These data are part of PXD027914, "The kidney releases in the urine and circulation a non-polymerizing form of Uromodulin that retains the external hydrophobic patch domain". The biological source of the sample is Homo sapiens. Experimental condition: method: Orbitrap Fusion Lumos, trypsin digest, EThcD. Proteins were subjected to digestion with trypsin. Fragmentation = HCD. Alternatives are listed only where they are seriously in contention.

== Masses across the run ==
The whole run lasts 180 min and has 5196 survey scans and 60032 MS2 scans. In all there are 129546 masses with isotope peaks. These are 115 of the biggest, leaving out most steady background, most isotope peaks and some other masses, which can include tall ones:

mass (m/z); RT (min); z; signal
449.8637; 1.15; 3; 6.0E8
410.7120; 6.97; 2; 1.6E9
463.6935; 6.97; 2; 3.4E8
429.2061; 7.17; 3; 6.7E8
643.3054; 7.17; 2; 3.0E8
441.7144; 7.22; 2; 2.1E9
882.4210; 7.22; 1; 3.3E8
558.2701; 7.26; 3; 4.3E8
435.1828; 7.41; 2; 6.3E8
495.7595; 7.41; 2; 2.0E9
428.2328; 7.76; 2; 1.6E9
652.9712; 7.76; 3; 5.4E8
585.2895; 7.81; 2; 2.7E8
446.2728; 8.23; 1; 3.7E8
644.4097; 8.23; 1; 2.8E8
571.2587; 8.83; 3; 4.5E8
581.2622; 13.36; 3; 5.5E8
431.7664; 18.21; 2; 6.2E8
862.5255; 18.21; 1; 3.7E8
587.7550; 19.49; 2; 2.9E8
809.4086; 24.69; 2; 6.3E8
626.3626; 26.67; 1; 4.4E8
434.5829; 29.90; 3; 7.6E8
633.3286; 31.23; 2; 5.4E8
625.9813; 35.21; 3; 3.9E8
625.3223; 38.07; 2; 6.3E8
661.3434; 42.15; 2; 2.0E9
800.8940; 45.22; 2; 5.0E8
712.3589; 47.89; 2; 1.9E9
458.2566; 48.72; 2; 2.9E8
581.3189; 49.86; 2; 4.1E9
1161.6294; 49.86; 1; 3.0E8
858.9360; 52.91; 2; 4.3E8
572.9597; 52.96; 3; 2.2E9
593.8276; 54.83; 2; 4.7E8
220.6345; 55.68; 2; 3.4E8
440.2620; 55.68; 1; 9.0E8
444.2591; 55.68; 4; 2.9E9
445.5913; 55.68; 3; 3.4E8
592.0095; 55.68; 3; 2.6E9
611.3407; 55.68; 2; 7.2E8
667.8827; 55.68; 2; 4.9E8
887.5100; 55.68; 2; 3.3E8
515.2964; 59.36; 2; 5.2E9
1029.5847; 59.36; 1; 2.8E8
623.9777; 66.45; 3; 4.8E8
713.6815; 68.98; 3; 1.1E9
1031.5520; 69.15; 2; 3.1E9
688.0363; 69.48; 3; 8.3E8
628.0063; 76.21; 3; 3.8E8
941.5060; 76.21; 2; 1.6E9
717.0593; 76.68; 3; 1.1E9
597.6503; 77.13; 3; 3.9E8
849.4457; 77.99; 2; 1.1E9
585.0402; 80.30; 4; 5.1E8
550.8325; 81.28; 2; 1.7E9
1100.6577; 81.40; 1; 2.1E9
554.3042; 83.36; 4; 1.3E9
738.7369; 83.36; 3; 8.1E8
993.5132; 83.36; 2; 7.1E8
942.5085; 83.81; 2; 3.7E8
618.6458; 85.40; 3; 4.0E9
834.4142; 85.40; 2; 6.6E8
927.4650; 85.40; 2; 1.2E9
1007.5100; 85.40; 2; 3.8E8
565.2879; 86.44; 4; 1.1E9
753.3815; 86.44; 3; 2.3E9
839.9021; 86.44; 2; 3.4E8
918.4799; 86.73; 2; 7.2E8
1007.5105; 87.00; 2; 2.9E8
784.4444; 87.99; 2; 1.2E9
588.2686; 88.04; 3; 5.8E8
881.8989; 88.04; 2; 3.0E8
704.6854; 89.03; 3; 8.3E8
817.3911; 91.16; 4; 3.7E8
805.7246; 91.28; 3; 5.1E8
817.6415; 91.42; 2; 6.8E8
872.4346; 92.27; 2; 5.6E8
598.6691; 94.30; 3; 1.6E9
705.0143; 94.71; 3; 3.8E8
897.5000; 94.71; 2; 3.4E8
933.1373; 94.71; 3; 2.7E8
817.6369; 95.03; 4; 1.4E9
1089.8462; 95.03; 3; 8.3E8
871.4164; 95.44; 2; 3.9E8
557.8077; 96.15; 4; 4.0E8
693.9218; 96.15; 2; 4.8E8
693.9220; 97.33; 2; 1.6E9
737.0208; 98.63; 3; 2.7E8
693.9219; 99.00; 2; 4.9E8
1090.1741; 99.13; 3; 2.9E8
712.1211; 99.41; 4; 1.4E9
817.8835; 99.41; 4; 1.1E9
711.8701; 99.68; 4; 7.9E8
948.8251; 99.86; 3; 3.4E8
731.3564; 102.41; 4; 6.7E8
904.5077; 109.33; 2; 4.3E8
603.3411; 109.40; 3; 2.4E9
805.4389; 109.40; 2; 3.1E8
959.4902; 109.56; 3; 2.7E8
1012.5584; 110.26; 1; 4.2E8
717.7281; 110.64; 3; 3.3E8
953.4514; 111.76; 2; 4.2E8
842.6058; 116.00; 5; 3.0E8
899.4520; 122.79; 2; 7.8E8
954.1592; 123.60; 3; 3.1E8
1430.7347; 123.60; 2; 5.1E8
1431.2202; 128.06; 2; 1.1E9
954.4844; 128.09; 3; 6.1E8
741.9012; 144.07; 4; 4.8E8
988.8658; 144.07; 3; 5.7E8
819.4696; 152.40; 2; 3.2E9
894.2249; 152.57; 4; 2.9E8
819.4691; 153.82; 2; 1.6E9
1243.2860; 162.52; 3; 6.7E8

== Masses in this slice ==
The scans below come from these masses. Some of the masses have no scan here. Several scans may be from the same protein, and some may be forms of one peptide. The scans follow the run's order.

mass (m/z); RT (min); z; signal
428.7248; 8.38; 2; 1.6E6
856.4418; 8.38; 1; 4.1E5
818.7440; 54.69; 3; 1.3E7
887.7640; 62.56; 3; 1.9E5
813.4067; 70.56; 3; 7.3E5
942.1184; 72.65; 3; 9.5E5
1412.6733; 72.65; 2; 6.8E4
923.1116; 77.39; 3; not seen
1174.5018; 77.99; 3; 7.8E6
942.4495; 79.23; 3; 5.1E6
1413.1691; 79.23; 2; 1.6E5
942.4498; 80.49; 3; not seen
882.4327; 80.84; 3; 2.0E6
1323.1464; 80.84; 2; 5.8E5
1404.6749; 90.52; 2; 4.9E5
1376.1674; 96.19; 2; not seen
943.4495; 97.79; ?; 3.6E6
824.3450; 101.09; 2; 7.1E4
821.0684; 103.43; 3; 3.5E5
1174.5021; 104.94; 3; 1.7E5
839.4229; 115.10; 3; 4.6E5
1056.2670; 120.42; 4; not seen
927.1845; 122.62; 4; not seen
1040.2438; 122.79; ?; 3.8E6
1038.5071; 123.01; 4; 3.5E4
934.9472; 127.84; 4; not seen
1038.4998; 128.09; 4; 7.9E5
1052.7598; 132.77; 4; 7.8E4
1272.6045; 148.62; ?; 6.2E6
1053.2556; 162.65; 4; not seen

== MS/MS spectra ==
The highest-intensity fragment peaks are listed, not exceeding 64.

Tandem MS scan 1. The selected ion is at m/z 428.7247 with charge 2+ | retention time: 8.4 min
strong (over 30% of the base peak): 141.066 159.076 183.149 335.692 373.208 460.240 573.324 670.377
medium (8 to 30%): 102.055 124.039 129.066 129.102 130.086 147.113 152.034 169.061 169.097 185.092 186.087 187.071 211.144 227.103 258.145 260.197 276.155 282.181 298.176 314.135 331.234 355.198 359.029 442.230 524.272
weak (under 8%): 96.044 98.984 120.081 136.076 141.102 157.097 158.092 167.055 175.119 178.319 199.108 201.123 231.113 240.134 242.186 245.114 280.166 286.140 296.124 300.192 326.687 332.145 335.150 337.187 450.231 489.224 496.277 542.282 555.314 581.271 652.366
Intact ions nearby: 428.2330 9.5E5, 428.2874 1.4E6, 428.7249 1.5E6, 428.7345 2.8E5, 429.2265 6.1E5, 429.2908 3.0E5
Candidate sequences:
1) GEPLSPEK - high
Protein: Immunoglobulin mu heavy chain (P0DOX6)
Matched peaks:
y1 147.113
y2 276.155
y3 373.208
y4 460.240
y5 573.324
y6 670.377
y6^2 335.692
b2 187.071
y1-H2O 129.102
y1-NH3 130.086
y2-H2O 258.145
y3-H2O 355.198
y4-H2O 442.230
y5-H2O 555.314
y6-H2O 652.366
y6-H2O^2 326.687
b2-H2O 169.061
a2 159.076
internal SP-CO 157.097
internal PL-CO 183.149
internal SP 185.092
internal EP-CO 199.108
internal LS 201.123
internal PL 211.144
internal EP 227.103
internal PLS-H2O 280.166
internal SPE-H2O 296.124
internal PLS 298.176
internal SPE 314.135
internal PLSPE 524.272
E immonium 102.055

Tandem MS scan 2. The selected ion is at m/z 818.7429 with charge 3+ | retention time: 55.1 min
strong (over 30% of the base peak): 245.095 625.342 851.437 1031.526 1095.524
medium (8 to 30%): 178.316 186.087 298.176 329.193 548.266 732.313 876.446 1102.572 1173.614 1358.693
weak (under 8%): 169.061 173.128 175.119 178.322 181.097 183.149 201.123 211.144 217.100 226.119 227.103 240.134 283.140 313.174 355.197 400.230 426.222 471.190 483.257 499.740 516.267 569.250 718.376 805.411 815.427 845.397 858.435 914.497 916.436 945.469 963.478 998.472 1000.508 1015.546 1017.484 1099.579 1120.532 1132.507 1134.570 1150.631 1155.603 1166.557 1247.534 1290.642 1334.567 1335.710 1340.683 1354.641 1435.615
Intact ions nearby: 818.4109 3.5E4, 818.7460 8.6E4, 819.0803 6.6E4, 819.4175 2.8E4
Candidate sequences:
1) GQPLSPEKYVTSAPM[Oxidation]PEPQAPGR at M+1 - fairly high
Protein: Immunoglobulin heavy constant mu (IGHM, P01871)
Matched peaks:
y1 175.119
y3 329.193
y4 400.230
y6 625.342
y6^2 313.174
y8 851.437
y8^2 426.222
y9 998.472
y9^2 499.740
y10 1095.524
y10^2 548.266
y11 1166.557
y13 1354.641
y21^2 1134.570
b2 186.087
b3 283.140
b5 483.257
b9 1000.508
b10 1099.579
b13 1358.693
b18^2 963.478
y10-CH4SO 1031.526
y10-CH4SO^2 516.267
y13-CH4SO 1290.642
y21-CH4SO^2 1102.572
b2-NH3 169.061
b13-H2O 1340.683
internal LS-CO 173.128
internal PL-CO 183.149
internal LS 201.123
internal PL 211.144
internal PM[Oxidation]-CO 217.100
internal QP 226.119
internal PE 227.103
internal PM[Oxidation] 245.095
internal PLS 298.176
internal PEK 355.197
internal PM[Oxidation]PE 471.190
internal PEKYVT 718.376

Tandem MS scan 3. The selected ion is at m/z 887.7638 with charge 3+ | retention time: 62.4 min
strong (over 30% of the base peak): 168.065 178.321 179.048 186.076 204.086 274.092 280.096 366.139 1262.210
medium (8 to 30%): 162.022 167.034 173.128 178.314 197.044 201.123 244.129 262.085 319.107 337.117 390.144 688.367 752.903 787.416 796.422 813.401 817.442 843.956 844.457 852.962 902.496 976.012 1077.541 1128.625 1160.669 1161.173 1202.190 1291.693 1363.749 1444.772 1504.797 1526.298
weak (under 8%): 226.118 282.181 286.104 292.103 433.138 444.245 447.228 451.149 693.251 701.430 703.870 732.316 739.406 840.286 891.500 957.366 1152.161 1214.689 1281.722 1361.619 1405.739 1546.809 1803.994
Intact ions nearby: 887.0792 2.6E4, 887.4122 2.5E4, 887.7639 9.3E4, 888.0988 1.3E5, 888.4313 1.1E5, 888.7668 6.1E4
Candidate sequences:
1) TVDKSTGKPTLYNVSLVM[Oxidation]SDTAGTC[Carbamidomethyl] - high
Protein: Immunoglobulin mu heavy chain (P0DOX6)
Matched peaks:
y1 179.048
y2 280.096
y3 337.117
y9 957.366
b2 201.123
b4 444.245
b8 817.442
b11 1128.625
b12 1291.693
b13 1405.739
b14 1504.797
b14^2 752.903
b15^2 796.422
b16^2 852.962
b17 1803.994
b17^2 902.496
b18^2 976.012
y2-H2O 262.085
y3-H2O 319.107
y4-H2O 390.144
y7-H2O 693.251
y8-H2O 840.286
b15-H2O^2 787.416
b16-H2O^2 843.956
a2 173.128
internal DK 244.129
internal SLVM[Oxidation] 447.228
internal M[Oxidation]SDT 451.149
internal PTLYNV 688.367
b16-H2O^2 13C 844.457

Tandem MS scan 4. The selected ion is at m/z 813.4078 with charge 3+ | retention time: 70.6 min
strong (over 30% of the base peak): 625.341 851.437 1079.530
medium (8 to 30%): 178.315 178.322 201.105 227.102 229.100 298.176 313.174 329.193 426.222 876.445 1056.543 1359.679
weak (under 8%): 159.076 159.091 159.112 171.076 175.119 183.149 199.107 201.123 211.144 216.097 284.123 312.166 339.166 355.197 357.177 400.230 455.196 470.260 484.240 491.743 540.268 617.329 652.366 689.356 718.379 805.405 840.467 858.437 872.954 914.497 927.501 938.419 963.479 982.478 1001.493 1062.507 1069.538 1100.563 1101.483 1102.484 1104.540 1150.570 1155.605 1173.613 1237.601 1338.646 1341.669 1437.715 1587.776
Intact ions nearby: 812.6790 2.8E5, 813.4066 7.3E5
Candidate sequences:
1) GEPLSPEKYVTSAPMPEPQAPGR - high
Protein: Immunoglobulin mu heavy chain (P0DOX6)
Matched peaks:
y1 175.119
y3 329.193
y4 400.230
y6 625.341
y6^2 313.174
y8 851.437
y8^2 426.222
y9 982.478
y9^2 491.743
y10 1079.530
y10^2 540.268
y11 1150.570
y12 1237.601
y13 1338.646
y14 1437.715
b3 284.123
b5 484.240
b9 1001.493
b10 1100.563
b13 1359.679
b15 1587.776
y3-NH3 312.166
y10-NH3 1062.507
y20-NH3^2 1069.538
b13-H2O 1341.669
a2 159.076
internal PL-CO 183.149
internal EP-CO 199.107
internal PM-CO 201.105
internal LS 201.123
internal PL 211.144
internal EP 227.102
internal PM 229.100
internal PLS 298.176
internal PEK 355.197
internal TSAP 357.177
internal PMPE 455.196
internal PEKYV 617.329
internal PLSPEK 652.366
internal PEKYVT 718.379

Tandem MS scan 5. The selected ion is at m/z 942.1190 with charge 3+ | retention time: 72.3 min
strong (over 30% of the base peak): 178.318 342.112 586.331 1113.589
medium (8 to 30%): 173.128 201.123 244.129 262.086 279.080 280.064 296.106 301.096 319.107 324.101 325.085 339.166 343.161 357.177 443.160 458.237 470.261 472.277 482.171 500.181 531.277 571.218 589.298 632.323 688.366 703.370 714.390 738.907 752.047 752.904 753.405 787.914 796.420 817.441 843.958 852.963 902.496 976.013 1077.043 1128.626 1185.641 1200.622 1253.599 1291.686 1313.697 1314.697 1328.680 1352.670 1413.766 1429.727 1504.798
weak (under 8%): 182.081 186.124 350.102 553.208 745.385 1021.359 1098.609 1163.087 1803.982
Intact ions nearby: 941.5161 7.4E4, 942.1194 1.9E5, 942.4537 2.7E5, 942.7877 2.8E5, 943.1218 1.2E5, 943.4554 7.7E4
Against scan 3, the neutral mass is about 163.07 Da heavier. Shared peaks include scan 3's b12, b14, b14^2, b15^2, b16^2, b17, b17^2 and b18^2. Shifted by that mass: that scan's y1 to 342.112 (y2 here), y2 to 443.160 (y3 here), y3 to 500.181 (y4 here).
Candidate sequences:
1) TVDKSTGKPTLYNVSLVM[Oxidation]SDTAGTC[Carbamidomethyl]Y - high
Protein: Immunoglobulin mu heavy chain (P0DOX6)
Matched peaks:
y1 182.081
y2 342.112
y3 443.160
y4 500.181
y5 571.218
y9 1021.359
b2 201.123
b5 531.277
b6 632.323
b8 817.441
b11 1128.626
b12 1291.686
b13^2 703.370
b14 1504.798
b14^2 752.904
b15^2 796.420
b16^2 852.963
b17 1803.982
b17^2 902.496
b18^2 976.013
b20^2 1077.043
b22^2 1163.087
y2-H2O 324.101
y4-H2O 482.171
y5-H2O 553.208
b15-NH3^2 787.914
b16-H2O^2 843.958
a2 173.128
internal GK 186.124
internal DK 244.129
internal TC[Carbamidomethyl] 262.086
internal GTC[Carbamidomethyl]-H2O 301.096
internal GTC[Carbamidomethyl] 319.107
internal M[Oxidation]SD 350.102
internal PTLYN 589.298
internal PTLYNV 688.366
b14^2 13C 753.405

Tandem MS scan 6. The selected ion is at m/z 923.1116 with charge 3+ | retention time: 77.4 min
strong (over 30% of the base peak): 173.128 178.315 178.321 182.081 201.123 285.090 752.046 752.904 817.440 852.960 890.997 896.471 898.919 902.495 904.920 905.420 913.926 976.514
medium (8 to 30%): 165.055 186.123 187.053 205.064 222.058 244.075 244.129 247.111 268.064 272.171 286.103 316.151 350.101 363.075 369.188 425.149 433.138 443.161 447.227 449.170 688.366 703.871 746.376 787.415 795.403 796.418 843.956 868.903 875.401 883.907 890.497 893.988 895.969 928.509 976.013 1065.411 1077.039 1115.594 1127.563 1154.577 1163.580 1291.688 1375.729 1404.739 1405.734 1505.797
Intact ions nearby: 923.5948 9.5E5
Relative to scan 5, this peptide measures about 57.02 Da lighter. Shared peaks include scan 5's b12, b14^2, b15^2, b16^2, b17^2, b18^2, b20^2 and y1. Shifted by that mass: that scan's y2 to 285.090, y4 to 443.161.
Candidate sequences:
1) TVDKSTGKPTLYNVSLVM[Oxidation]SDTAGTCY - high
Protein: Immunoglobulin mu heavy chain (P0DOX6)
Matched peaks:
y1 182.081
y2 285.090
y4 443.161
b2 201.123
b3 316.151
b8 817.440
b12 1291.688
b13 1405.734
b14^2 752.904
b15^2 796.418
b16^2 852.960
b17^2 902.495
b18^2 976.013
b20^2 1077.039
b21^2 1127.563
y4-H2O 425.149
b15-H2O^2 787.415
b16-H2O^2 843.956
b17-NH3^2 893.988
b22-NH3^2 1154.577
a2 173.128
internal M[Oxidation]SD 350.101
internal SLVM[Oxidation] 447.227
internal VM[Oxidation]SD 449.170
internal PTLYNV 688.366
b18^2 13C 976.514

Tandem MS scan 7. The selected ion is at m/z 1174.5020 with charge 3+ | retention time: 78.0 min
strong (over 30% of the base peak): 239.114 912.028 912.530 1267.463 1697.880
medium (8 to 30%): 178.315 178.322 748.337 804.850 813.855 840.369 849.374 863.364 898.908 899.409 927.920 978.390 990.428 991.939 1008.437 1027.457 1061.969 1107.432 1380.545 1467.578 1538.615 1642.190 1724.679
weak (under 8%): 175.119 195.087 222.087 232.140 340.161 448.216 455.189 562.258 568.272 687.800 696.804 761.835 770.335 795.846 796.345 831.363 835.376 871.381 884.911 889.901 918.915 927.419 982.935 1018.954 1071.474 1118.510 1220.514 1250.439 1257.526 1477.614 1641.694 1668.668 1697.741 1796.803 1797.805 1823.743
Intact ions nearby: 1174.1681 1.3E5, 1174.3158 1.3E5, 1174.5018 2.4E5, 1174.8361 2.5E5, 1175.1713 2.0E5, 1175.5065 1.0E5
Candidate sequences:
1) THTN[Deamidated]ISESHPN[Deamidated]ATFSAVGEASIC[Carbamidomethyl]EDDDWSGER - fairly high
Protein: Immunoglobulin mu heavy chain (P0DOX6)
Matched peaks:
y1 175.119
y4 448.216
y23^2 1257.526
y27^2 1477.614
y30^2 1642.190
b2 239.114
b3 340.161
b4 455.189
b5 568.272
b8 871.381
b9 1008.437
b11 1220.514
b13^2 696.804
b14^2 770.335
b15^2 813.855
b16 1697.741
b16^2 849.374
b17 1796.803
b17^2 898.908
b18^2 927.419
b19^2 991.939
b20^2 1027.457
y10-H2O 1250.439
b9-H2O 990.428
b13-H2O^2 687.800
b15-H2O^2 804.850
b16-H2O^2 840.369
b17-H2O^2 889.901
b19-H2O^2 982.935
b20-NH3^2 1018.954
b21-H2O^2 1061.969
b22-H2O^2 1118.510
b17^2 13C 899.409
b18^2 13C 927.920
b17 13C 1797.805

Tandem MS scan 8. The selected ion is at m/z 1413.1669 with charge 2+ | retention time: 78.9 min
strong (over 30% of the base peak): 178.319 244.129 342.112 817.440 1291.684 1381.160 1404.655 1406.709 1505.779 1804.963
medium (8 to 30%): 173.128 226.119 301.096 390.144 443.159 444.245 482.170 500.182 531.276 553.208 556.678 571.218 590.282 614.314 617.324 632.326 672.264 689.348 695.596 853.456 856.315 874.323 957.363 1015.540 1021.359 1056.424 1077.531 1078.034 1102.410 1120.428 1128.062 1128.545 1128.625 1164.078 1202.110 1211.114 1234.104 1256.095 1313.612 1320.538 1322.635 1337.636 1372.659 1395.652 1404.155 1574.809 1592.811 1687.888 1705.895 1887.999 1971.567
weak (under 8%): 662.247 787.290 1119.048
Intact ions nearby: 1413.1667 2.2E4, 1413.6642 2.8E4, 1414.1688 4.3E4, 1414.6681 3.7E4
Relative to scan 5, this peptide measures about 0.98 Da heavier. The peaks in common include scan 5's b8, b11, b12, y2, y3, y4, y5 and y9. Moved by the same mass, divided by the ion's charge: that scan's b14 to 1505.779, b16^2 to 853.456, b17 to 1804.963, b20^2 to 1077.531.
Candidate sequences:
1) TVDKSTGKPTLYN[Deamidated]VSLVM[Oxidation]SDTAGTC[Carbamidomethyl]Y - high
Protein: Immunoglobulin mu heavy chain (P0DOX6)
Matched peaks:
y2 342.112
y3 443.159
y4 500.182
y5 571.218
y6 672.264
y7 787.290
y8 874.323
y9 1021.359
y10 1120.428
y12 1320.538
b4 444.245
b5 531.276
b6 632.326
b7 689.348
b8 817.440
b10 1015.540
b11 1128.625
b12 1291.684
b13 1406.709
b14 1505.779
b15 1592.811
b16 1705.895
b16^2 853.456
b17 1804.963
b20^2 1077.531
b21^2 1128.062
b25^2 1322.635
y4-H2O 482.170
y5-H2O 553.208
y8-H2O 856.315
y9-CH4SO 957.363
y10-CH4SO 1056.424
y10-H2O 1102.410
b6-H2O 614.314
b15-H2O 1574.809
b16-H2O 1687.888
b18-CH4SO 1887.999
b21-H2O^2 1119.048
b24-NH3^2 1234.104
b25-H2O^2 1313.612
a2 173.128
precursor-CH4SO^2 1381.160
precursor-H2O^2 1404.155
precursor-NH3^2 1404.655
internal DK 244.129
internal AGTC[Carbamidomethyl] 390.144
internal PTLYN[Deamidated] 590.282
b20^2 13C 1078.034

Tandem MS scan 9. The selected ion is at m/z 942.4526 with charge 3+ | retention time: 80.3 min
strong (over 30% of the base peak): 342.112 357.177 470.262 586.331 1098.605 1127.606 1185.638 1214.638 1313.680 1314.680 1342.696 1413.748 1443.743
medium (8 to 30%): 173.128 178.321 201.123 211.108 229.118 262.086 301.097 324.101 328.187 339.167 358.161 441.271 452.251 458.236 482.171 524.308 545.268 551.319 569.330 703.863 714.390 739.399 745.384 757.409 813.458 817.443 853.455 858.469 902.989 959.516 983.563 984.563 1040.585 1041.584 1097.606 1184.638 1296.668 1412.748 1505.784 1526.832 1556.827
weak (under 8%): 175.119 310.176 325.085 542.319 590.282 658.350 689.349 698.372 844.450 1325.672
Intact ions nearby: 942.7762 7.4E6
The same neutral mass as scan 8, at another charge. Recurring here: scan 8's b7, b8, b14, b16^2 and y2.
Candidate sequences:
1) TVDKSTGKPTLYN[Deamidated]VSLVM[Oxidation]SDTAGTC[Carbamidomethyl]Y - medium
Protein: Immunoglobulin mu heavy chain (P0DOX6), if the peptide is right
Matched peaks:
y2 342.112
b2 201.123
b7 689.349
b8 817.443
b13^2 703.863
b14 1505.784
b16^2 853.455
b17^2 902.989
y2-H2O 324.101
y4-H2O 482.171
b16-H2O^2 844.450
a2 173.128

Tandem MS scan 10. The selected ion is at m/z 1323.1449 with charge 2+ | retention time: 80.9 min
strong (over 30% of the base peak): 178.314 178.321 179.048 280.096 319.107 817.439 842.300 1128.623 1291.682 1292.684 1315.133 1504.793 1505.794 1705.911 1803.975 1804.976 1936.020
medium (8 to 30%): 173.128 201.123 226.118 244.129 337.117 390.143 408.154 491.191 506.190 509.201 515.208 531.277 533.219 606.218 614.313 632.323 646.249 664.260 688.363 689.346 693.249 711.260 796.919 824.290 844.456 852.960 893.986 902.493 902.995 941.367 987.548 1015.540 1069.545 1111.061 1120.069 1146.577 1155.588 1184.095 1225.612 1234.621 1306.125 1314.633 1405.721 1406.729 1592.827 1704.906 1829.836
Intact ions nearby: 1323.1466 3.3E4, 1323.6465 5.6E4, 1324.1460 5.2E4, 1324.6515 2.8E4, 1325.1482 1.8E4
Relative to scan 3, the neutral mass is about 15.99 Da lighter. Shared peaks include scan 3's b13, b14, b16^2, b17, b17^2, y1, y2 and y3. Shifted by that mass: scan 3's y9 to 941.367.
Candidate sequences:
1) TVDKSTGKPTLYNVSLVMSDTAGTC[Carbamidomethyl] - high
Protein: Immunoglobulin mu heavy chain (P0DOX6)
Matched peaks:
y1 179.048
y2 280.096
y3 337.117
y4 408.154
y5 509.201
y7 711.260
y8 842.300
y9 941.367
b2 201.123
b5 531.277
b6 632.323
b7 689.346
b8 817.439
b10 1015.540
b11 1128.623
b12 1291.682
b13 1405.721
b14 1504.793
b16 1704.906
b16^2 852.960
b17 1803.975
b17^2 902.493
y3-H2O 319.107
y4-H2O 390.143
y5-H2O 491.191
y6-H2O 606.218
y7-H2O 693.249
y8-H2O 824.290
b6-H2O 614.313
b17-NH3^2 893.986
b21-NH3^2 1111.061
b22-NH3^2 1146.577
b24-NH3^2 1225.612
a2 173.128
a10 987.548
precursor-NH3^2 1314.633
internal DK 244.129
internal PTLYNV 688.363
b17^2 13C 902.995
b12 13C 1292.684
precursor-NH3^2 13C 1315.133
b13 13C 1406.729
b17 13C 1804.976

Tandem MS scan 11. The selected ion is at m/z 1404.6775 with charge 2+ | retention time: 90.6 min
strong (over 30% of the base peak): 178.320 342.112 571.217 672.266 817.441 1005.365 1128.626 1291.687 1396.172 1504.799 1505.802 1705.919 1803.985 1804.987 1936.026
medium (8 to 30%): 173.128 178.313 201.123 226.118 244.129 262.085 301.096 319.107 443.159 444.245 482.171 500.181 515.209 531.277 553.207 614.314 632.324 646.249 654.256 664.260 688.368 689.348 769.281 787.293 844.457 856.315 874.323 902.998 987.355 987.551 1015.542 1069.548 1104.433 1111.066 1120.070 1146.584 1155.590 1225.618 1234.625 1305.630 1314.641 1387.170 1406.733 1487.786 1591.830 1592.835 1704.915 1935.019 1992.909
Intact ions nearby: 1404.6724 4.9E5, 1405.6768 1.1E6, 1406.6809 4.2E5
Relative to scan 5, this peptide measures about 15.99 Da lighter. Shared peaks include that scan's b11, b12, b14, b17, y2, y3, y4 and y5. Moved by the same mass: that scan's y9 to 1005.365.
Candidate sequences:
1) TVDKSTGKPTLYNVSLVMSDTAGTC[Carbamidomethyl]Y - high
Protein: Immunoglobulin mu heavy chain (P0DOX6)
Matched peaks:
y2 342.112
y3 443.159
y4 500.181
y5 571.217
y6 672.266
y7 787.293
y8 874.323
y9 1005.365
y10 1104.433
b2 201.123
b4 444.245
b5 531.277
b6 632.324
b7 689.348
b8 817.441
b10 1015.542
b11 1128.626
b12 1291.687
b14 1504.799
b15 1591.830
b16 1704.915
b17 1803.985
b18 1935.019
y4-H2O 482.171
y5-H2O 553.207
y6-H2O 654.256
y7-H2O 769.281
y8-H2O 856.315
y9-H2O 987.355
b6-H2O 614.314
b14-NH3 1487.786
b21-NH3^2 1111.066
b22-NH3^2 1146.584
b24-NH3^2 1225.618
b25-NH3^2 1305.630
a2 173.128
a10 987.551
precursor-NH3^2 1396.172
internal DK 244.129
internal TC[Carbamidomethyl] 262.085
internal GTC[Carbamidomethyl]-H2O 301.096
internal GTC[Carbamidomethyl] 319.107
internal PTLYNV 688.368
b14 13C 1505.802
b15 13C 1592.835
b16 13C 1705.919

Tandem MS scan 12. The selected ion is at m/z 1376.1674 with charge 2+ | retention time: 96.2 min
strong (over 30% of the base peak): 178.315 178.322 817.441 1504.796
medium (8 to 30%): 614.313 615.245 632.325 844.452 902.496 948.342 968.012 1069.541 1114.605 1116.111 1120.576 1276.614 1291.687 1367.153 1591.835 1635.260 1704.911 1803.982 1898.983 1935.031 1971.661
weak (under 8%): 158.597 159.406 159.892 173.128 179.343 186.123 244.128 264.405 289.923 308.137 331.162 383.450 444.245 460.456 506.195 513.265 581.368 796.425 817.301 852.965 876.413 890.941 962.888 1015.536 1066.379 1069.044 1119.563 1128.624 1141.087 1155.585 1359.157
Against scan 11, this peptide measures about 57.02 Da lighter. Shared peaks include scan 11's b10, b11, b12, b14, b15, b16, b17 and b18. Moved by the same mass: that scan's y6 to 615.245, y8 to 817.301, y9 to 948.342.
Candidate sequences:
1) TVDKSTGKPTLYNVSLVMSDTAGTCY - high
Protein: Immunoglobulin mu heavy chain (P0DOX6)
Matched peaks:
y6 615.245
y8 817.301
y9 948.342
b4 444.245
b6 632.325
b8 817.441
b10 1015.536
b11 1128.624
b12 1291.687
b14 1504.796
b15 1591.835
b15^2 796.425
b16 1704.911
b16^2 852.965
b17 1803.982
b17^2 902.496
b18 1935.031
b18^2 968.012
b20^2 1069.044
b21^2 1119.563
b5-H2O 513.265
b6-H2O 614.313
b16-NH3^2 844.452
b25-H2O^2 1276.614
a2 173.128
precursor-H2O^2 1367.153
internal GK 186.123
internal DK 244.128
internal DKS 331.162
b20^2 13C 1069.541

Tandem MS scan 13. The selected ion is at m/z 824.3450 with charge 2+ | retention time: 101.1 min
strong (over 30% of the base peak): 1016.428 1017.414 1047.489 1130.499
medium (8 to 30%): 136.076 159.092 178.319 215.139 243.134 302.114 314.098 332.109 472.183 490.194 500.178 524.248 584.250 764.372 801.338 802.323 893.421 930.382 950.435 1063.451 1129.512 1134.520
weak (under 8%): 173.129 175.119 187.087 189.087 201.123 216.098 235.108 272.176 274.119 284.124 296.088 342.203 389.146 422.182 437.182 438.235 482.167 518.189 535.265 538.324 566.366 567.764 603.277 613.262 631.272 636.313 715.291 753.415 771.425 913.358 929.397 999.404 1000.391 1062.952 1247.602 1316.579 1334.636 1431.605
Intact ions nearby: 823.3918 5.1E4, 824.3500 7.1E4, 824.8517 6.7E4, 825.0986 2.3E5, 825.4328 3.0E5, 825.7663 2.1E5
Candidate sequences:
1) ESDWLGE[Methyl]SM[Oxidation]FTC[Carbamidomethyl]R - very low
Protein: Immunoglobulin mu heavy chain (P0DOX6), if the peptide is right
Matched peaks:
y1 175.119
y8 1017.414
y9 1130.499
y10 1316.579
y11 1431.605
b3 332.109
b4 518.189
b5 631.272
y7-NH3^2 472.183
y8-H2O 999.404
y8-NH3 1000.391
b3-H2O 314.098
b4-H2O 500.178
b5-H2O 613.262
a2 189.087
a4 490.194
a5 603.277
internal SDW 389.146
W immonium 159.092

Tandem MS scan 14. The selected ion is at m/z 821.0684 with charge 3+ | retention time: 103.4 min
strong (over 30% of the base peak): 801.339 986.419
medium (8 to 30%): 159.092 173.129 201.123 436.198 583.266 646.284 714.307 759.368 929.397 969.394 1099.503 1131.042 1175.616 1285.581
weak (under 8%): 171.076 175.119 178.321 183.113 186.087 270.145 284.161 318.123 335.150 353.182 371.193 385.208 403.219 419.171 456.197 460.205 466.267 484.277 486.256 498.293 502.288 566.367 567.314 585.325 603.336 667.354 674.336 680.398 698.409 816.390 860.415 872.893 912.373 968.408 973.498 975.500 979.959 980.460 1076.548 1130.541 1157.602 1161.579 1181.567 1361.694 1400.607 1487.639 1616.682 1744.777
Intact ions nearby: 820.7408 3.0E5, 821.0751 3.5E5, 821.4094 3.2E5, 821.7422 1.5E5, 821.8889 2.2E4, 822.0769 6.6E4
Candidate sequences:
1) VTSTLTIKESDWLGQSMFTC[Carbamidomethyl]R at M+1 - fairly high
Protein: Immunoglobulin heavy constant mu (IGHM, P01871)
Matched peaks:
y1 175.119
y2 335.150
y3 436.198
y4 583.266
y5 714.307
y6 801.339
y7 929.397
y8 986.419
y9 1099.503
y10 1285.581
y11 1400.607
y12 1487.639
y13 1616.682
y14 1744.777
y14^2 872.893
y16^2 979.959
y19^2 1130.541
b2 201.123
b5 502.288
b6 603.336
b11 1175.616
b12 1361.694
y2-NH3 318.123
y3-NH3 419.171
y7-NH3 912.373
y7-H2O^2 456.197
y8-H2O 968.408
y8-NH3 969.394
b2-H2O 183.113
b3-H2O 270.145
b4-H2O 371.193
b5-H2O 484.277
b6-H2O 585.325
b7-H2O 698.409
b11-H2O 1157.602
a2 173.129
internal GQ 186.087
internal TSTL 403.219
internal KESD 460.205
W immonium 159.092
y16^2 13C 980.460
y19^2 13C 1131.042

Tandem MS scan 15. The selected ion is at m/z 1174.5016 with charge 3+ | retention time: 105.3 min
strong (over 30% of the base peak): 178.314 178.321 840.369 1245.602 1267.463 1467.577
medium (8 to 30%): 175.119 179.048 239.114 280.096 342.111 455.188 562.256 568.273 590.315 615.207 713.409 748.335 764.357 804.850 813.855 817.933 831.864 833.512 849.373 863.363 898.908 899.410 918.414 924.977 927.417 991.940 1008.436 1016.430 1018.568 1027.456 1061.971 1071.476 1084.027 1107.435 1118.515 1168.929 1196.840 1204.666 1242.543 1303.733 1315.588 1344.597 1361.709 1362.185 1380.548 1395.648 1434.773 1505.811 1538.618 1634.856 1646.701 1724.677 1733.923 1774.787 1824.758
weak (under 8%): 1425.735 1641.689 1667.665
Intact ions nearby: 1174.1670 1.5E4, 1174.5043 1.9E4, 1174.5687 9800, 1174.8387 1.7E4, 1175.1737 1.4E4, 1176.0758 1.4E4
Same precursor as scan 7, but 27 min later. The peaks in common include that scan's b9, b15^2, b16^2, b17^2, b18^2, b19^2, b20^2 and y1.
Candidate sequences:
1) THTN[Deamidated]ISESHPN[Deamidated]ATFSAVGEASIC[Carbamidomethyl]EDDDWSGER - fairly high
Protein: Immunoglobulin mu heavy chain (P0DOX6)
Matched peaks:
y1 175.119
b2 239.114
b4 455.188
b5 568.273
b9 1008.436
b15^2 813.855
b16^2 849.373
b17^2 898.908
b18^2 927.417
b19^2 991.940
b20^2 1027.456
b15-H2O^2 804.850
b16-H2O^2 840.369
b18-H2O^2 918.414
b21-H2O^2 1061.971
b22-H2O^2 1118.515
b17^2 13C 899.410

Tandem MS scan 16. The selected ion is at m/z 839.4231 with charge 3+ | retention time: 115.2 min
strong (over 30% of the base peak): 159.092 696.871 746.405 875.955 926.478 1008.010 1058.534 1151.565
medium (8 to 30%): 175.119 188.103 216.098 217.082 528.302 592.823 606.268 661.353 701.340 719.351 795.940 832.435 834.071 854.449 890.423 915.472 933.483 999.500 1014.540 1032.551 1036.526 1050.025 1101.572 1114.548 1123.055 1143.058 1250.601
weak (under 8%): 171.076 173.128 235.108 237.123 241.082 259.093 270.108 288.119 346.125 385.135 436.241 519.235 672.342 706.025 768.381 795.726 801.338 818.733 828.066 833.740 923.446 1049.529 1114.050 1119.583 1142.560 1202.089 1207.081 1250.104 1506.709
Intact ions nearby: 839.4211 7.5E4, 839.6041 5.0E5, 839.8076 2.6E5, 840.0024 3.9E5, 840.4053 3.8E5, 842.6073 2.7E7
Candidate sequences:
1) NTGQTYTC[Carbamidomethyl]VVAHEALPNRVTER - fairly high
Protein: Immunoglobulin mu heavy chain (P0DOX6)
Matched peaks:
y1 175.119
y7^2 436.241
y9^2 528.302
y10^2 592.823
y11^2 661.353
y12^2 696.871
y13^2 746.405
y14^2 795.940
y15^2 875.955
y16^2 926.478
y17^2 1008.010
y18^2 1058.534
b2 216.098
y7-NH3 854.449
y17-NH3^2 999.500
y18-H2O^2 1049.529
y18-NH3^2 1050.025
y19-NH3^2 1114.050
y20-NH3^2 1142.560
a2 188.103
precursor-NH3^3 833.740
precursor-NH3^3 13C 834.071
y19-NH3^2 13C 1114.548
y20-NH3^2 13C 1143.058

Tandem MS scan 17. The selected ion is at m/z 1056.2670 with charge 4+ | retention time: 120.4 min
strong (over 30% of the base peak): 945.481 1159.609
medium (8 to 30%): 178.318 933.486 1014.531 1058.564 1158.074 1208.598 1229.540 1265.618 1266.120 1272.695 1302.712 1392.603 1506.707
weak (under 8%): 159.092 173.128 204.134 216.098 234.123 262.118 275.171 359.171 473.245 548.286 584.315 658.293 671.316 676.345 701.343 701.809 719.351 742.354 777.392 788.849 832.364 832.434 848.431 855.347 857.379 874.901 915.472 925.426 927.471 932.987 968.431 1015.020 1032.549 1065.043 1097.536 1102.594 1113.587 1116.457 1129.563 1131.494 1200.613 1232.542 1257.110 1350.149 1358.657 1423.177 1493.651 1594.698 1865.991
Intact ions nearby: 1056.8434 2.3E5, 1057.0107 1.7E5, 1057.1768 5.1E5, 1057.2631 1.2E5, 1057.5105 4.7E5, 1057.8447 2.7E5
Candidate sequences:
1) YFAHSILTVSEEEWNTGQTYTC[Propionamide]VVAHEALPNRVTER - very low
Protein: Immunoglobulin mu heavy chain (P0DOX6), if the peptide is right
Matched peaks:
y17^2 1015.020
y19^2 1129.563
y20^2 1158.074
y21^2 1208.598
y22^2 1265.618
y23^2 1358.657
y24^2 1423.177
b6 719.351
b7 832.434
b8 933.486
b9 1032.549
b13 1506.707
b21^2 1229.540
y10-NH3^2 584.315
y22-NH3^2 1257.110
y23-NH3^2 1350.149
b6-H2O 701.343
b8-H2O 915.472
b9-H2O 1014.531
W immonium 159.092
y22^2 13C 1266.120

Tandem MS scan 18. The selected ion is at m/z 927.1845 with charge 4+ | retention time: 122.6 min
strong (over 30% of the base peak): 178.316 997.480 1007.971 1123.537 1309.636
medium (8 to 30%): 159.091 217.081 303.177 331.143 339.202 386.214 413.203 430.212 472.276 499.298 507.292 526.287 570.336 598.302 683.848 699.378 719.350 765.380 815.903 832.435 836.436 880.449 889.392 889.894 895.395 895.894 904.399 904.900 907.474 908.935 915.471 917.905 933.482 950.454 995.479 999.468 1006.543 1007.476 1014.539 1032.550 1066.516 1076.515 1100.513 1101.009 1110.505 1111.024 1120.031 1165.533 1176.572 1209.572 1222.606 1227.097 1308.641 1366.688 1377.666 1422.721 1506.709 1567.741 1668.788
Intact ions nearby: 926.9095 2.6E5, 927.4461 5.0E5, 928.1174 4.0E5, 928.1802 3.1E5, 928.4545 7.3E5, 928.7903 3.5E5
Candidate sequences:
1) YFAHSILTVSEEEWNTGQ[Ammonia-loss]TYTC[Carbamidomethyl]VVAHEALPNR - low
2) YFAHSILTVSEEEWN[Ammonia-loss]TGQTYTC[Carbamidomethyl]VVAHEALPNR - very low
Protein: Immunoglobulin mu heavy chain (P0DOX6), if the peptide is right
Matched peaks (best match):
y3 386.214
y4 499.298
y5 570.336
y6 699.378
y7 836.436
y8 907.474
y9 1006.543
y12 1366.688
y12^2 683.848
y13^2 765.380
y14^2 815.903
y17^2 950.454
y18^2 1007.476
y19^2 1100.513
b6 719.350
b7 832.435
b8 933.482
b9 1032.550
b12 1377.666
b13 1506.709
b8-H2O 915.471
b9-H2O 1014.539
internal C[Carbamidomethyl]VVA 430.212
W immonium 159.091
y18^2 13C 1007.971
y19^2 13C 1101.009

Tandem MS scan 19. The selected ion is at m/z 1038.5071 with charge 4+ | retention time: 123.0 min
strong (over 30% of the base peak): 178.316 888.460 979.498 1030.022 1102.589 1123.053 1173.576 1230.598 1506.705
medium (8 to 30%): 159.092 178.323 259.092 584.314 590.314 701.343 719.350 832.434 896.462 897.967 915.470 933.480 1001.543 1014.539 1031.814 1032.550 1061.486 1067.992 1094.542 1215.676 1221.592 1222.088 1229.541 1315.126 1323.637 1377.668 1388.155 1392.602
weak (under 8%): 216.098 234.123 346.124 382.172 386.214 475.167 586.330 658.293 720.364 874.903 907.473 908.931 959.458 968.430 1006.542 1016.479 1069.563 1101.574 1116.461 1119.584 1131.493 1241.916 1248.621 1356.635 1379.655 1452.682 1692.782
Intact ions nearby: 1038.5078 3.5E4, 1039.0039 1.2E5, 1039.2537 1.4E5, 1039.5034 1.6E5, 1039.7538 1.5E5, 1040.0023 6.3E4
Candidate sequences:
1) YFAHSILTVSEEEWNTGQTYTCVVAHEALPNRVTER - fairly high
Protein: Immunoglobulin mu heavy chain (P0DOX6)
Matched peaks:
y16^2 897.967
y17^2 979.498
y18^2 1030.022
b3 382.172
b6 719.350
b7 832.434
b8 933.480
b9 1032.550
b10 1119.584
b11 1248.621
b12 1377.668
b13 1506.705
b14 1692.782
y10-NH3^2 584.314
y22-NH3^2 1221.592
b6-H2O 701.343
b8-H2O 915.470
b9-H2O 1014.539
b10-H2O 1101.574
internal SEE 346.124
internal SEEE 475.167
W immonium 159.092
y22-NH3^2 13C 1222.088

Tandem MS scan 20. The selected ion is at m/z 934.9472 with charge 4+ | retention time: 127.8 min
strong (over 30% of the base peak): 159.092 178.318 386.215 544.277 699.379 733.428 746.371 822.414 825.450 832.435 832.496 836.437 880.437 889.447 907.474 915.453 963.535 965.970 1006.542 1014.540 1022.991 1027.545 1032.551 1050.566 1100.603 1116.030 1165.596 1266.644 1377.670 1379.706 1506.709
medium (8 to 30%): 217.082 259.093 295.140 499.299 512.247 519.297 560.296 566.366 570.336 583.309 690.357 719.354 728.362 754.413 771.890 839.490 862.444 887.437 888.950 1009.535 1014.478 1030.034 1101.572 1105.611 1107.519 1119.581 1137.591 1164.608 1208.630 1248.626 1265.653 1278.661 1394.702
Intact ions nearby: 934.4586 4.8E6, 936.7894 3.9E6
Candidate sequences:
1) YFAHSILTVSEEEWNTGQTYTC[Propionamide]VVAHEALPNR - low
Protein: Immunoglobulin mu heavy chain (P0DOX6), if the peptide is right
Matched peaks:
y3 386.215
y4 499.299
y5 570.336
y6 699.379
y7 836.437
y8 907.474
y9 1006.542
y10 1105.611
y16^2 915.453
y17^2 965.970
y18^2 1022.991
y19^2 1116.030
b6 719.354
b7 832.435
b9 1032.551
b10 1119.581
b10^2 560.296
b11 1248.626
b12 1377.670
b13 1506.709
y18-NH3^2 1014.478
y19-NH3^2 1107.519
b9-H2O 1014.540
b10-H2O 1101.572
internal SE 217.082
internal EE 259.093
W immonium 159.092

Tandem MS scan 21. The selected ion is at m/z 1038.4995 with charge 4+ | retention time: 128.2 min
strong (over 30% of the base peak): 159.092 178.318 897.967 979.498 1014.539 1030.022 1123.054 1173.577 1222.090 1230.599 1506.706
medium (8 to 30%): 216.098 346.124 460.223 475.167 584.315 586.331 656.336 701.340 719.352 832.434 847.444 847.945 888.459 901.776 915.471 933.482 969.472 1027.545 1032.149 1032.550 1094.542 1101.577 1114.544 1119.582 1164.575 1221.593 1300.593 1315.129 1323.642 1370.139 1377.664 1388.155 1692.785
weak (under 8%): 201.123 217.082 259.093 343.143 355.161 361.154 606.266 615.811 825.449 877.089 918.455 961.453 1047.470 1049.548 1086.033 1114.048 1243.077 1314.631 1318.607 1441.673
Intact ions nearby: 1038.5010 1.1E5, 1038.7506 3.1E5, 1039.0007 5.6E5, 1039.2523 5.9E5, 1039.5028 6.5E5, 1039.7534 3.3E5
Same precursor as scan 19, but 5 min later. Shared peaks include that scan's b9, b10, b12, b13, b14, y16^2, y17^2 and y18^2.
Candidate sequences:
1) YFAHSILTVSEEEWNTGQTYTCVVAHEALPNRVTER - fairly high
Protein: Immunoglobulin mu heavy chain (P0DOX6)
Matched peaks:
y15^2 847.444
y16^2 897.967
y17^2 979.498
y18^2 1030.022
b5 606.266
b6 719.352
b7 832.434
b8 933.482
b9 1032.550
b10 1119.582
b12 1377.664
b13 1506.706
b14 1692.785
y20-NH3^2 1114.048
y21-NH3^2 1164.575
y22-NH3^2 1221.593
y23-NH3^2 1314.631
b6-H2O 701.340
b8-H2O 915.471
b9-H2O 1014.539
b10-H2O 1101.577
b11-H2O^2 615.811
internal SI 201.123
internal NT 216.098
internal SE 217.082
internal EE 259.093
internal SEE 346.124
internal SEEE 475.167
W immonium 159.092
y15^2 13C 847.945
y20-NH3^2 13C 1114.544
y22-NH3^2 13C 1222.090
y23-NH3^2 13C 1315.129

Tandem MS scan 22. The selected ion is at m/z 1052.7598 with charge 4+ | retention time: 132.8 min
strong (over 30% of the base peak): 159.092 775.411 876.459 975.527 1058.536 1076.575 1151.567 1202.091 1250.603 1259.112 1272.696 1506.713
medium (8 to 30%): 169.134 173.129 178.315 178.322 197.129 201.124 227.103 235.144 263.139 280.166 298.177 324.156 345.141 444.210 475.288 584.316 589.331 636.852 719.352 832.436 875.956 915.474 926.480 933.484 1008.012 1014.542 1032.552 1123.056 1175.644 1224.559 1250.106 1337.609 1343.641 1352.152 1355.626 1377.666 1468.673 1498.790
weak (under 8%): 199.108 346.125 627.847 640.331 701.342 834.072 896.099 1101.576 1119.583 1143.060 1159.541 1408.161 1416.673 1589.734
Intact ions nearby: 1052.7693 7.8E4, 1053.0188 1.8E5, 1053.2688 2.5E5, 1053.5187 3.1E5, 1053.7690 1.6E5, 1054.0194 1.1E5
Relative to scan 19, this peptide measures about 57.01 Da heavier. Shared peaks include that scan's b6, b7, b8, b9, b10, b12 and b13. Moved by the same mass, divided by the ion's charge: that scan's y16^2 to 926.480, y17^2 to 1008.012, y18^2 to 1058.536.
Candidate sequences:
1) YFAHSILTVSEEEWNTGQTYTC[Carbamidomethyl]VVAHEALPNRVTER - fairly high
Protein: Immunoglobulin mu heavy chain (P0DOX6)
Matched peaks:
y15^2 875.956
y16^2 926.480
y17^2 1008.012
y18^2 1058.536
b6 719.352
b7 832.436
b8 933.484
b9 1032.552
b10 1119.583
b12 1377.666
b13 1506.713
y22-NH3^2 1250.106
b6-H2O 701.342
b8-H2O 915.474
b9-H2O 1014.542
b10-H2O 1101.576
internal SEE 346.125
W immonium 159.092

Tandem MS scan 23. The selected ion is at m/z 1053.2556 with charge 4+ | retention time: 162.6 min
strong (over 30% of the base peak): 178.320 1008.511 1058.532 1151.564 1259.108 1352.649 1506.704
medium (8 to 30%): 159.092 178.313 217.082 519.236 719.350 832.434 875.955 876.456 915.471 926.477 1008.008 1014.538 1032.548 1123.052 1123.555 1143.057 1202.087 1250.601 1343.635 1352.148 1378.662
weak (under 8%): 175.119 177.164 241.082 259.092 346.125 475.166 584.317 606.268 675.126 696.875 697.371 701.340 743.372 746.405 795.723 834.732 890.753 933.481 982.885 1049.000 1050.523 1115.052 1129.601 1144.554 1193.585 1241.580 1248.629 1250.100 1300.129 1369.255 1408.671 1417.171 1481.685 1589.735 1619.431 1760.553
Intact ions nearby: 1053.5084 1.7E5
Candidate sequences:
1) YFAHSILTVSEEEWNTGQ[Deamidated]TYTC[Carbamidomethyl]VVAHEALPNRVTER at M+1 - low
2) YFAHSILTVSEEEWNTGETYTC[Carbamidomethyl]VVAHEALPNRVTER at M+1 - very low
3) YFAHSILTVSEEEWN[Deamidated]TGQ[Deamidated]TYTC[Carbamidomethyl]VVAHEALPNRVTER - very low
Protein: Immunoglobulin mu heavy chain (P0DOX6), if the peptide is right
Matched peaks (best match):
y1 175.119
y12^2 696.875
y13^2 746.405
y15^2 875.955
y16^2 926.477
y17^2 1008.008
y18^2 1058.532
y19^2 1123.052
y20^2 1151.564
y21^2 1202.087
y22^2 1259.108
y23^2 1352.148
b4 519.236
b5 606.268
b6 719.350
b7 832.434
b8 933.481
b9 1032.548
b11 1248.629
b13 1506.704
y20-NH3^2 1143.057
y21-NH3^2 1193.585
y22-H2O^2 1250.100
y22-NH3^2 1250.601
y23-NH3^2 1343.635
b6-H2O 701.340
b8-H2O 915.471
b9-H2O 1014.538
internal SE 217.082
internal EE-H2O 241.082
internal EE 259.092
internal SEE 346.125
internal SEEE 475.166
W immonium 159.092
y12^2 13C 697.371
y15^2 13C 876.456
y17^2 13C 1008.511
y19^2 13C 1123.555
y23^2 13C 1352.649

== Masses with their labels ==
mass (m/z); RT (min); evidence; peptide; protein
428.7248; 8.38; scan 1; GEPLSPEK; Immunoglobulin mu heavy chain (P0DOX6)
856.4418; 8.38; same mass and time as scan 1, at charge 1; GEPLSPEK; Immunoglobulin mu heavy chain (P0DOX6)
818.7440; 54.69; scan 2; GQPLSPEKYVTSAPM[Oxidation]PEPQAPGR at M+1; IGHM
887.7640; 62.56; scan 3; TVDKSTGKPTLYNVSLVM[Oxidation]SDTAGTC[Carbamidomethyl]; Immunoglobulin mu heavy chain (P0DOX6)
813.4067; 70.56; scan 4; GEPLSPEKYVTSAPMPEPQAPGR; Immunoglobulin mu heavy chain (P0DOX6)
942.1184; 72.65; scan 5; TVDKSTGKPTLYNVSLVM[Oxidation]SDTAGTC[Carbamidomethyl]Y; Immunoglobulin mu heavy chain (P0DOX6)
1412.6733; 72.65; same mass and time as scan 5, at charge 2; TVDKSTGKPTLYNVSLVM[Oxidation]SDTAGTC[Carbamidomethyl]Y; Immunoglobulin mu heavy chain (P0DOX6)
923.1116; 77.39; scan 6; TVDKSTGKPTLYNVSLVM[Oxidation]SDTAGTCY; Immunoglobulin mu heavy chain (P0DOX6)
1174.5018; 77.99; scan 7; THTN[Deamidated]ISESHPN[Deamidated]ATFSAVGEASIC[Carbamidomethyl]EDDDWSGER; Immunoglobulin mu heavy chain (P0DOX6)
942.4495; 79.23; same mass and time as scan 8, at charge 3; TVDKSTGKPTLYN[Deamidated]VSLVM[Oxidation]SDTAGTC[Carbamidomethyl]Y; Immunoglobulin mu heavy chain (P0DOX6)
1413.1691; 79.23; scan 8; TVDKSTGKPTLYN[Deamidated]VSLVM[Oxidation]SDTAGTC[Carbamidomethyl]Y; Immunoglobulin mu heavy chain (P0DOX6)
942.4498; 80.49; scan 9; TVDKSTGKPTLYN[Deamidated]VSLVM[Oxidation]SDTAGTC[Carbamidomethyl]Y (uncertain); Immunoglobulin mu heavy chain (P0DOX6), if the peptide is right
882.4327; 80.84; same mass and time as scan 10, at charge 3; TVDKSTGKPTLYNVSLVMSDTAGTC[Carbamidomethyl]; Immunoglobulin mu heavy chain (P0DOX6)
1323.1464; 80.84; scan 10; TVDKSTGKPTLYNVSLVMSDTAGTC[Carbamidomethyl]; Immunoglobulin mu heavy chain (P0DOX6)
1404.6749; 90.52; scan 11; TVDKSTGKPTLYNVSLVMSDTAGTC[Carbamidomethyl]Y; Immunoglobulin mu heavy chain (P0DOX6)
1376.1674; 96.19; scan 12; TVDKSTGKPTLYNVSLVMSDTAGTCY; Immunoglobulin mu heavy chain (P0DOX6)
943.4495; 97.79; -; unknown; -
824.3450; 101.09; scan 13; ESDWLGE[Methyl]SM[Oxidation]FTC[Carbamidomethyl]R (only a guess); Immunoglobulin mu heavy chain (P0DOX6), if the peptide is right
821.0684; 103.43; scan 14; VTSTLTIKESDWLGQSMFTC[Carbamidomethyl]R at M+1; IGHM
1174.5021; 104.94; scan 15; THTN[Deamidated]ISESHPN[Deamidated]ATFSAVGEASIC[Carbamidomethyl]EDDDWSGER; Immunoglobulin mu heavy chain (P0DOX6)
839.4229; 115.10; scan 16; NTGQTYTC[Carbamidomethyl]VVAHEALPNRVTER; Immunoglobulin mu heavy chain (P0DOX6)
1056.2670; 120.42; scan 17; YFAHSILTVSEEEWNTGQTYTC[Propionamide]VVAHEALPNRVTER (only a guess); Immunoglobulin mu heavy chain (P0DOX6), if the peptide is right
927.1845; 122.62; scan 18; YFAHSILTVSEEEWNTGQ[Ammonia-loss]TYTC[Carbamidomethyl]VVAHEALPNR (only a guess); Immunoglobulin mu heavy chain (P0DOX6), if the peptide is right
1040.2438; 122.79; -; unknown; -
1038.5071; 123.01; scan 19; YFAHSILTVSEEEWNTGQTYTCVVAHEALPNRVTER; Immunoglobulin mu heavy chain (P0DOX6)
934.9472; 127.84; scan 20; YFAHSILTVSEEEWNTGQTYTC[Propionamide]VVAHEALPNR (only a guess); Immunoglobulin mu heavy chain (P0DOX6), if the peptide is right
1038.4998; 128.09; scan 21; YFAHSILTVSEEEWNTGQTYTCVVAHEALPNRVTER; Immunoglobulin mu heavy chain (P0DOX6)
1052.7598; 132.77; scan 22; YFAHSILTVSEEEWNTGQTYTC[Carbamidomethyl]VVAHEALPNRVTER; Immunoglobulin mu heavy chain (P0DOX6)
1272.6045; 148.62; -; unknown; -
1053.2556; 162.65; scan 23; YFAHSILTVSEEEWNTGQ[Deamidated]TYTC[Carbamidomethyl]VVAHEALPNRVTER at M+1 (uncertain); Immunoglobulin mu heavy chain (P0DOX6), if the peptide is right

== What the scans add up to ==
- Scans 1, 3, 4, 5, 6, 7, 8, 10, 11, 12, 15, 16, 19, 21 and 22: 7 peptides of Immunoglobulin mu heavy chain (P0DOX6). These scans cover residues 392-423 and 492-576 of its 576 residues. Scans 9, 13, 17, 18, 20 and 23 may belong here too.
- Scans 2 and 14: 2 peptides of Immunoglobulin heavy constant mu (IGHM, P01871). These scans cover residues 178-198 and 369-391 of its 474 residues.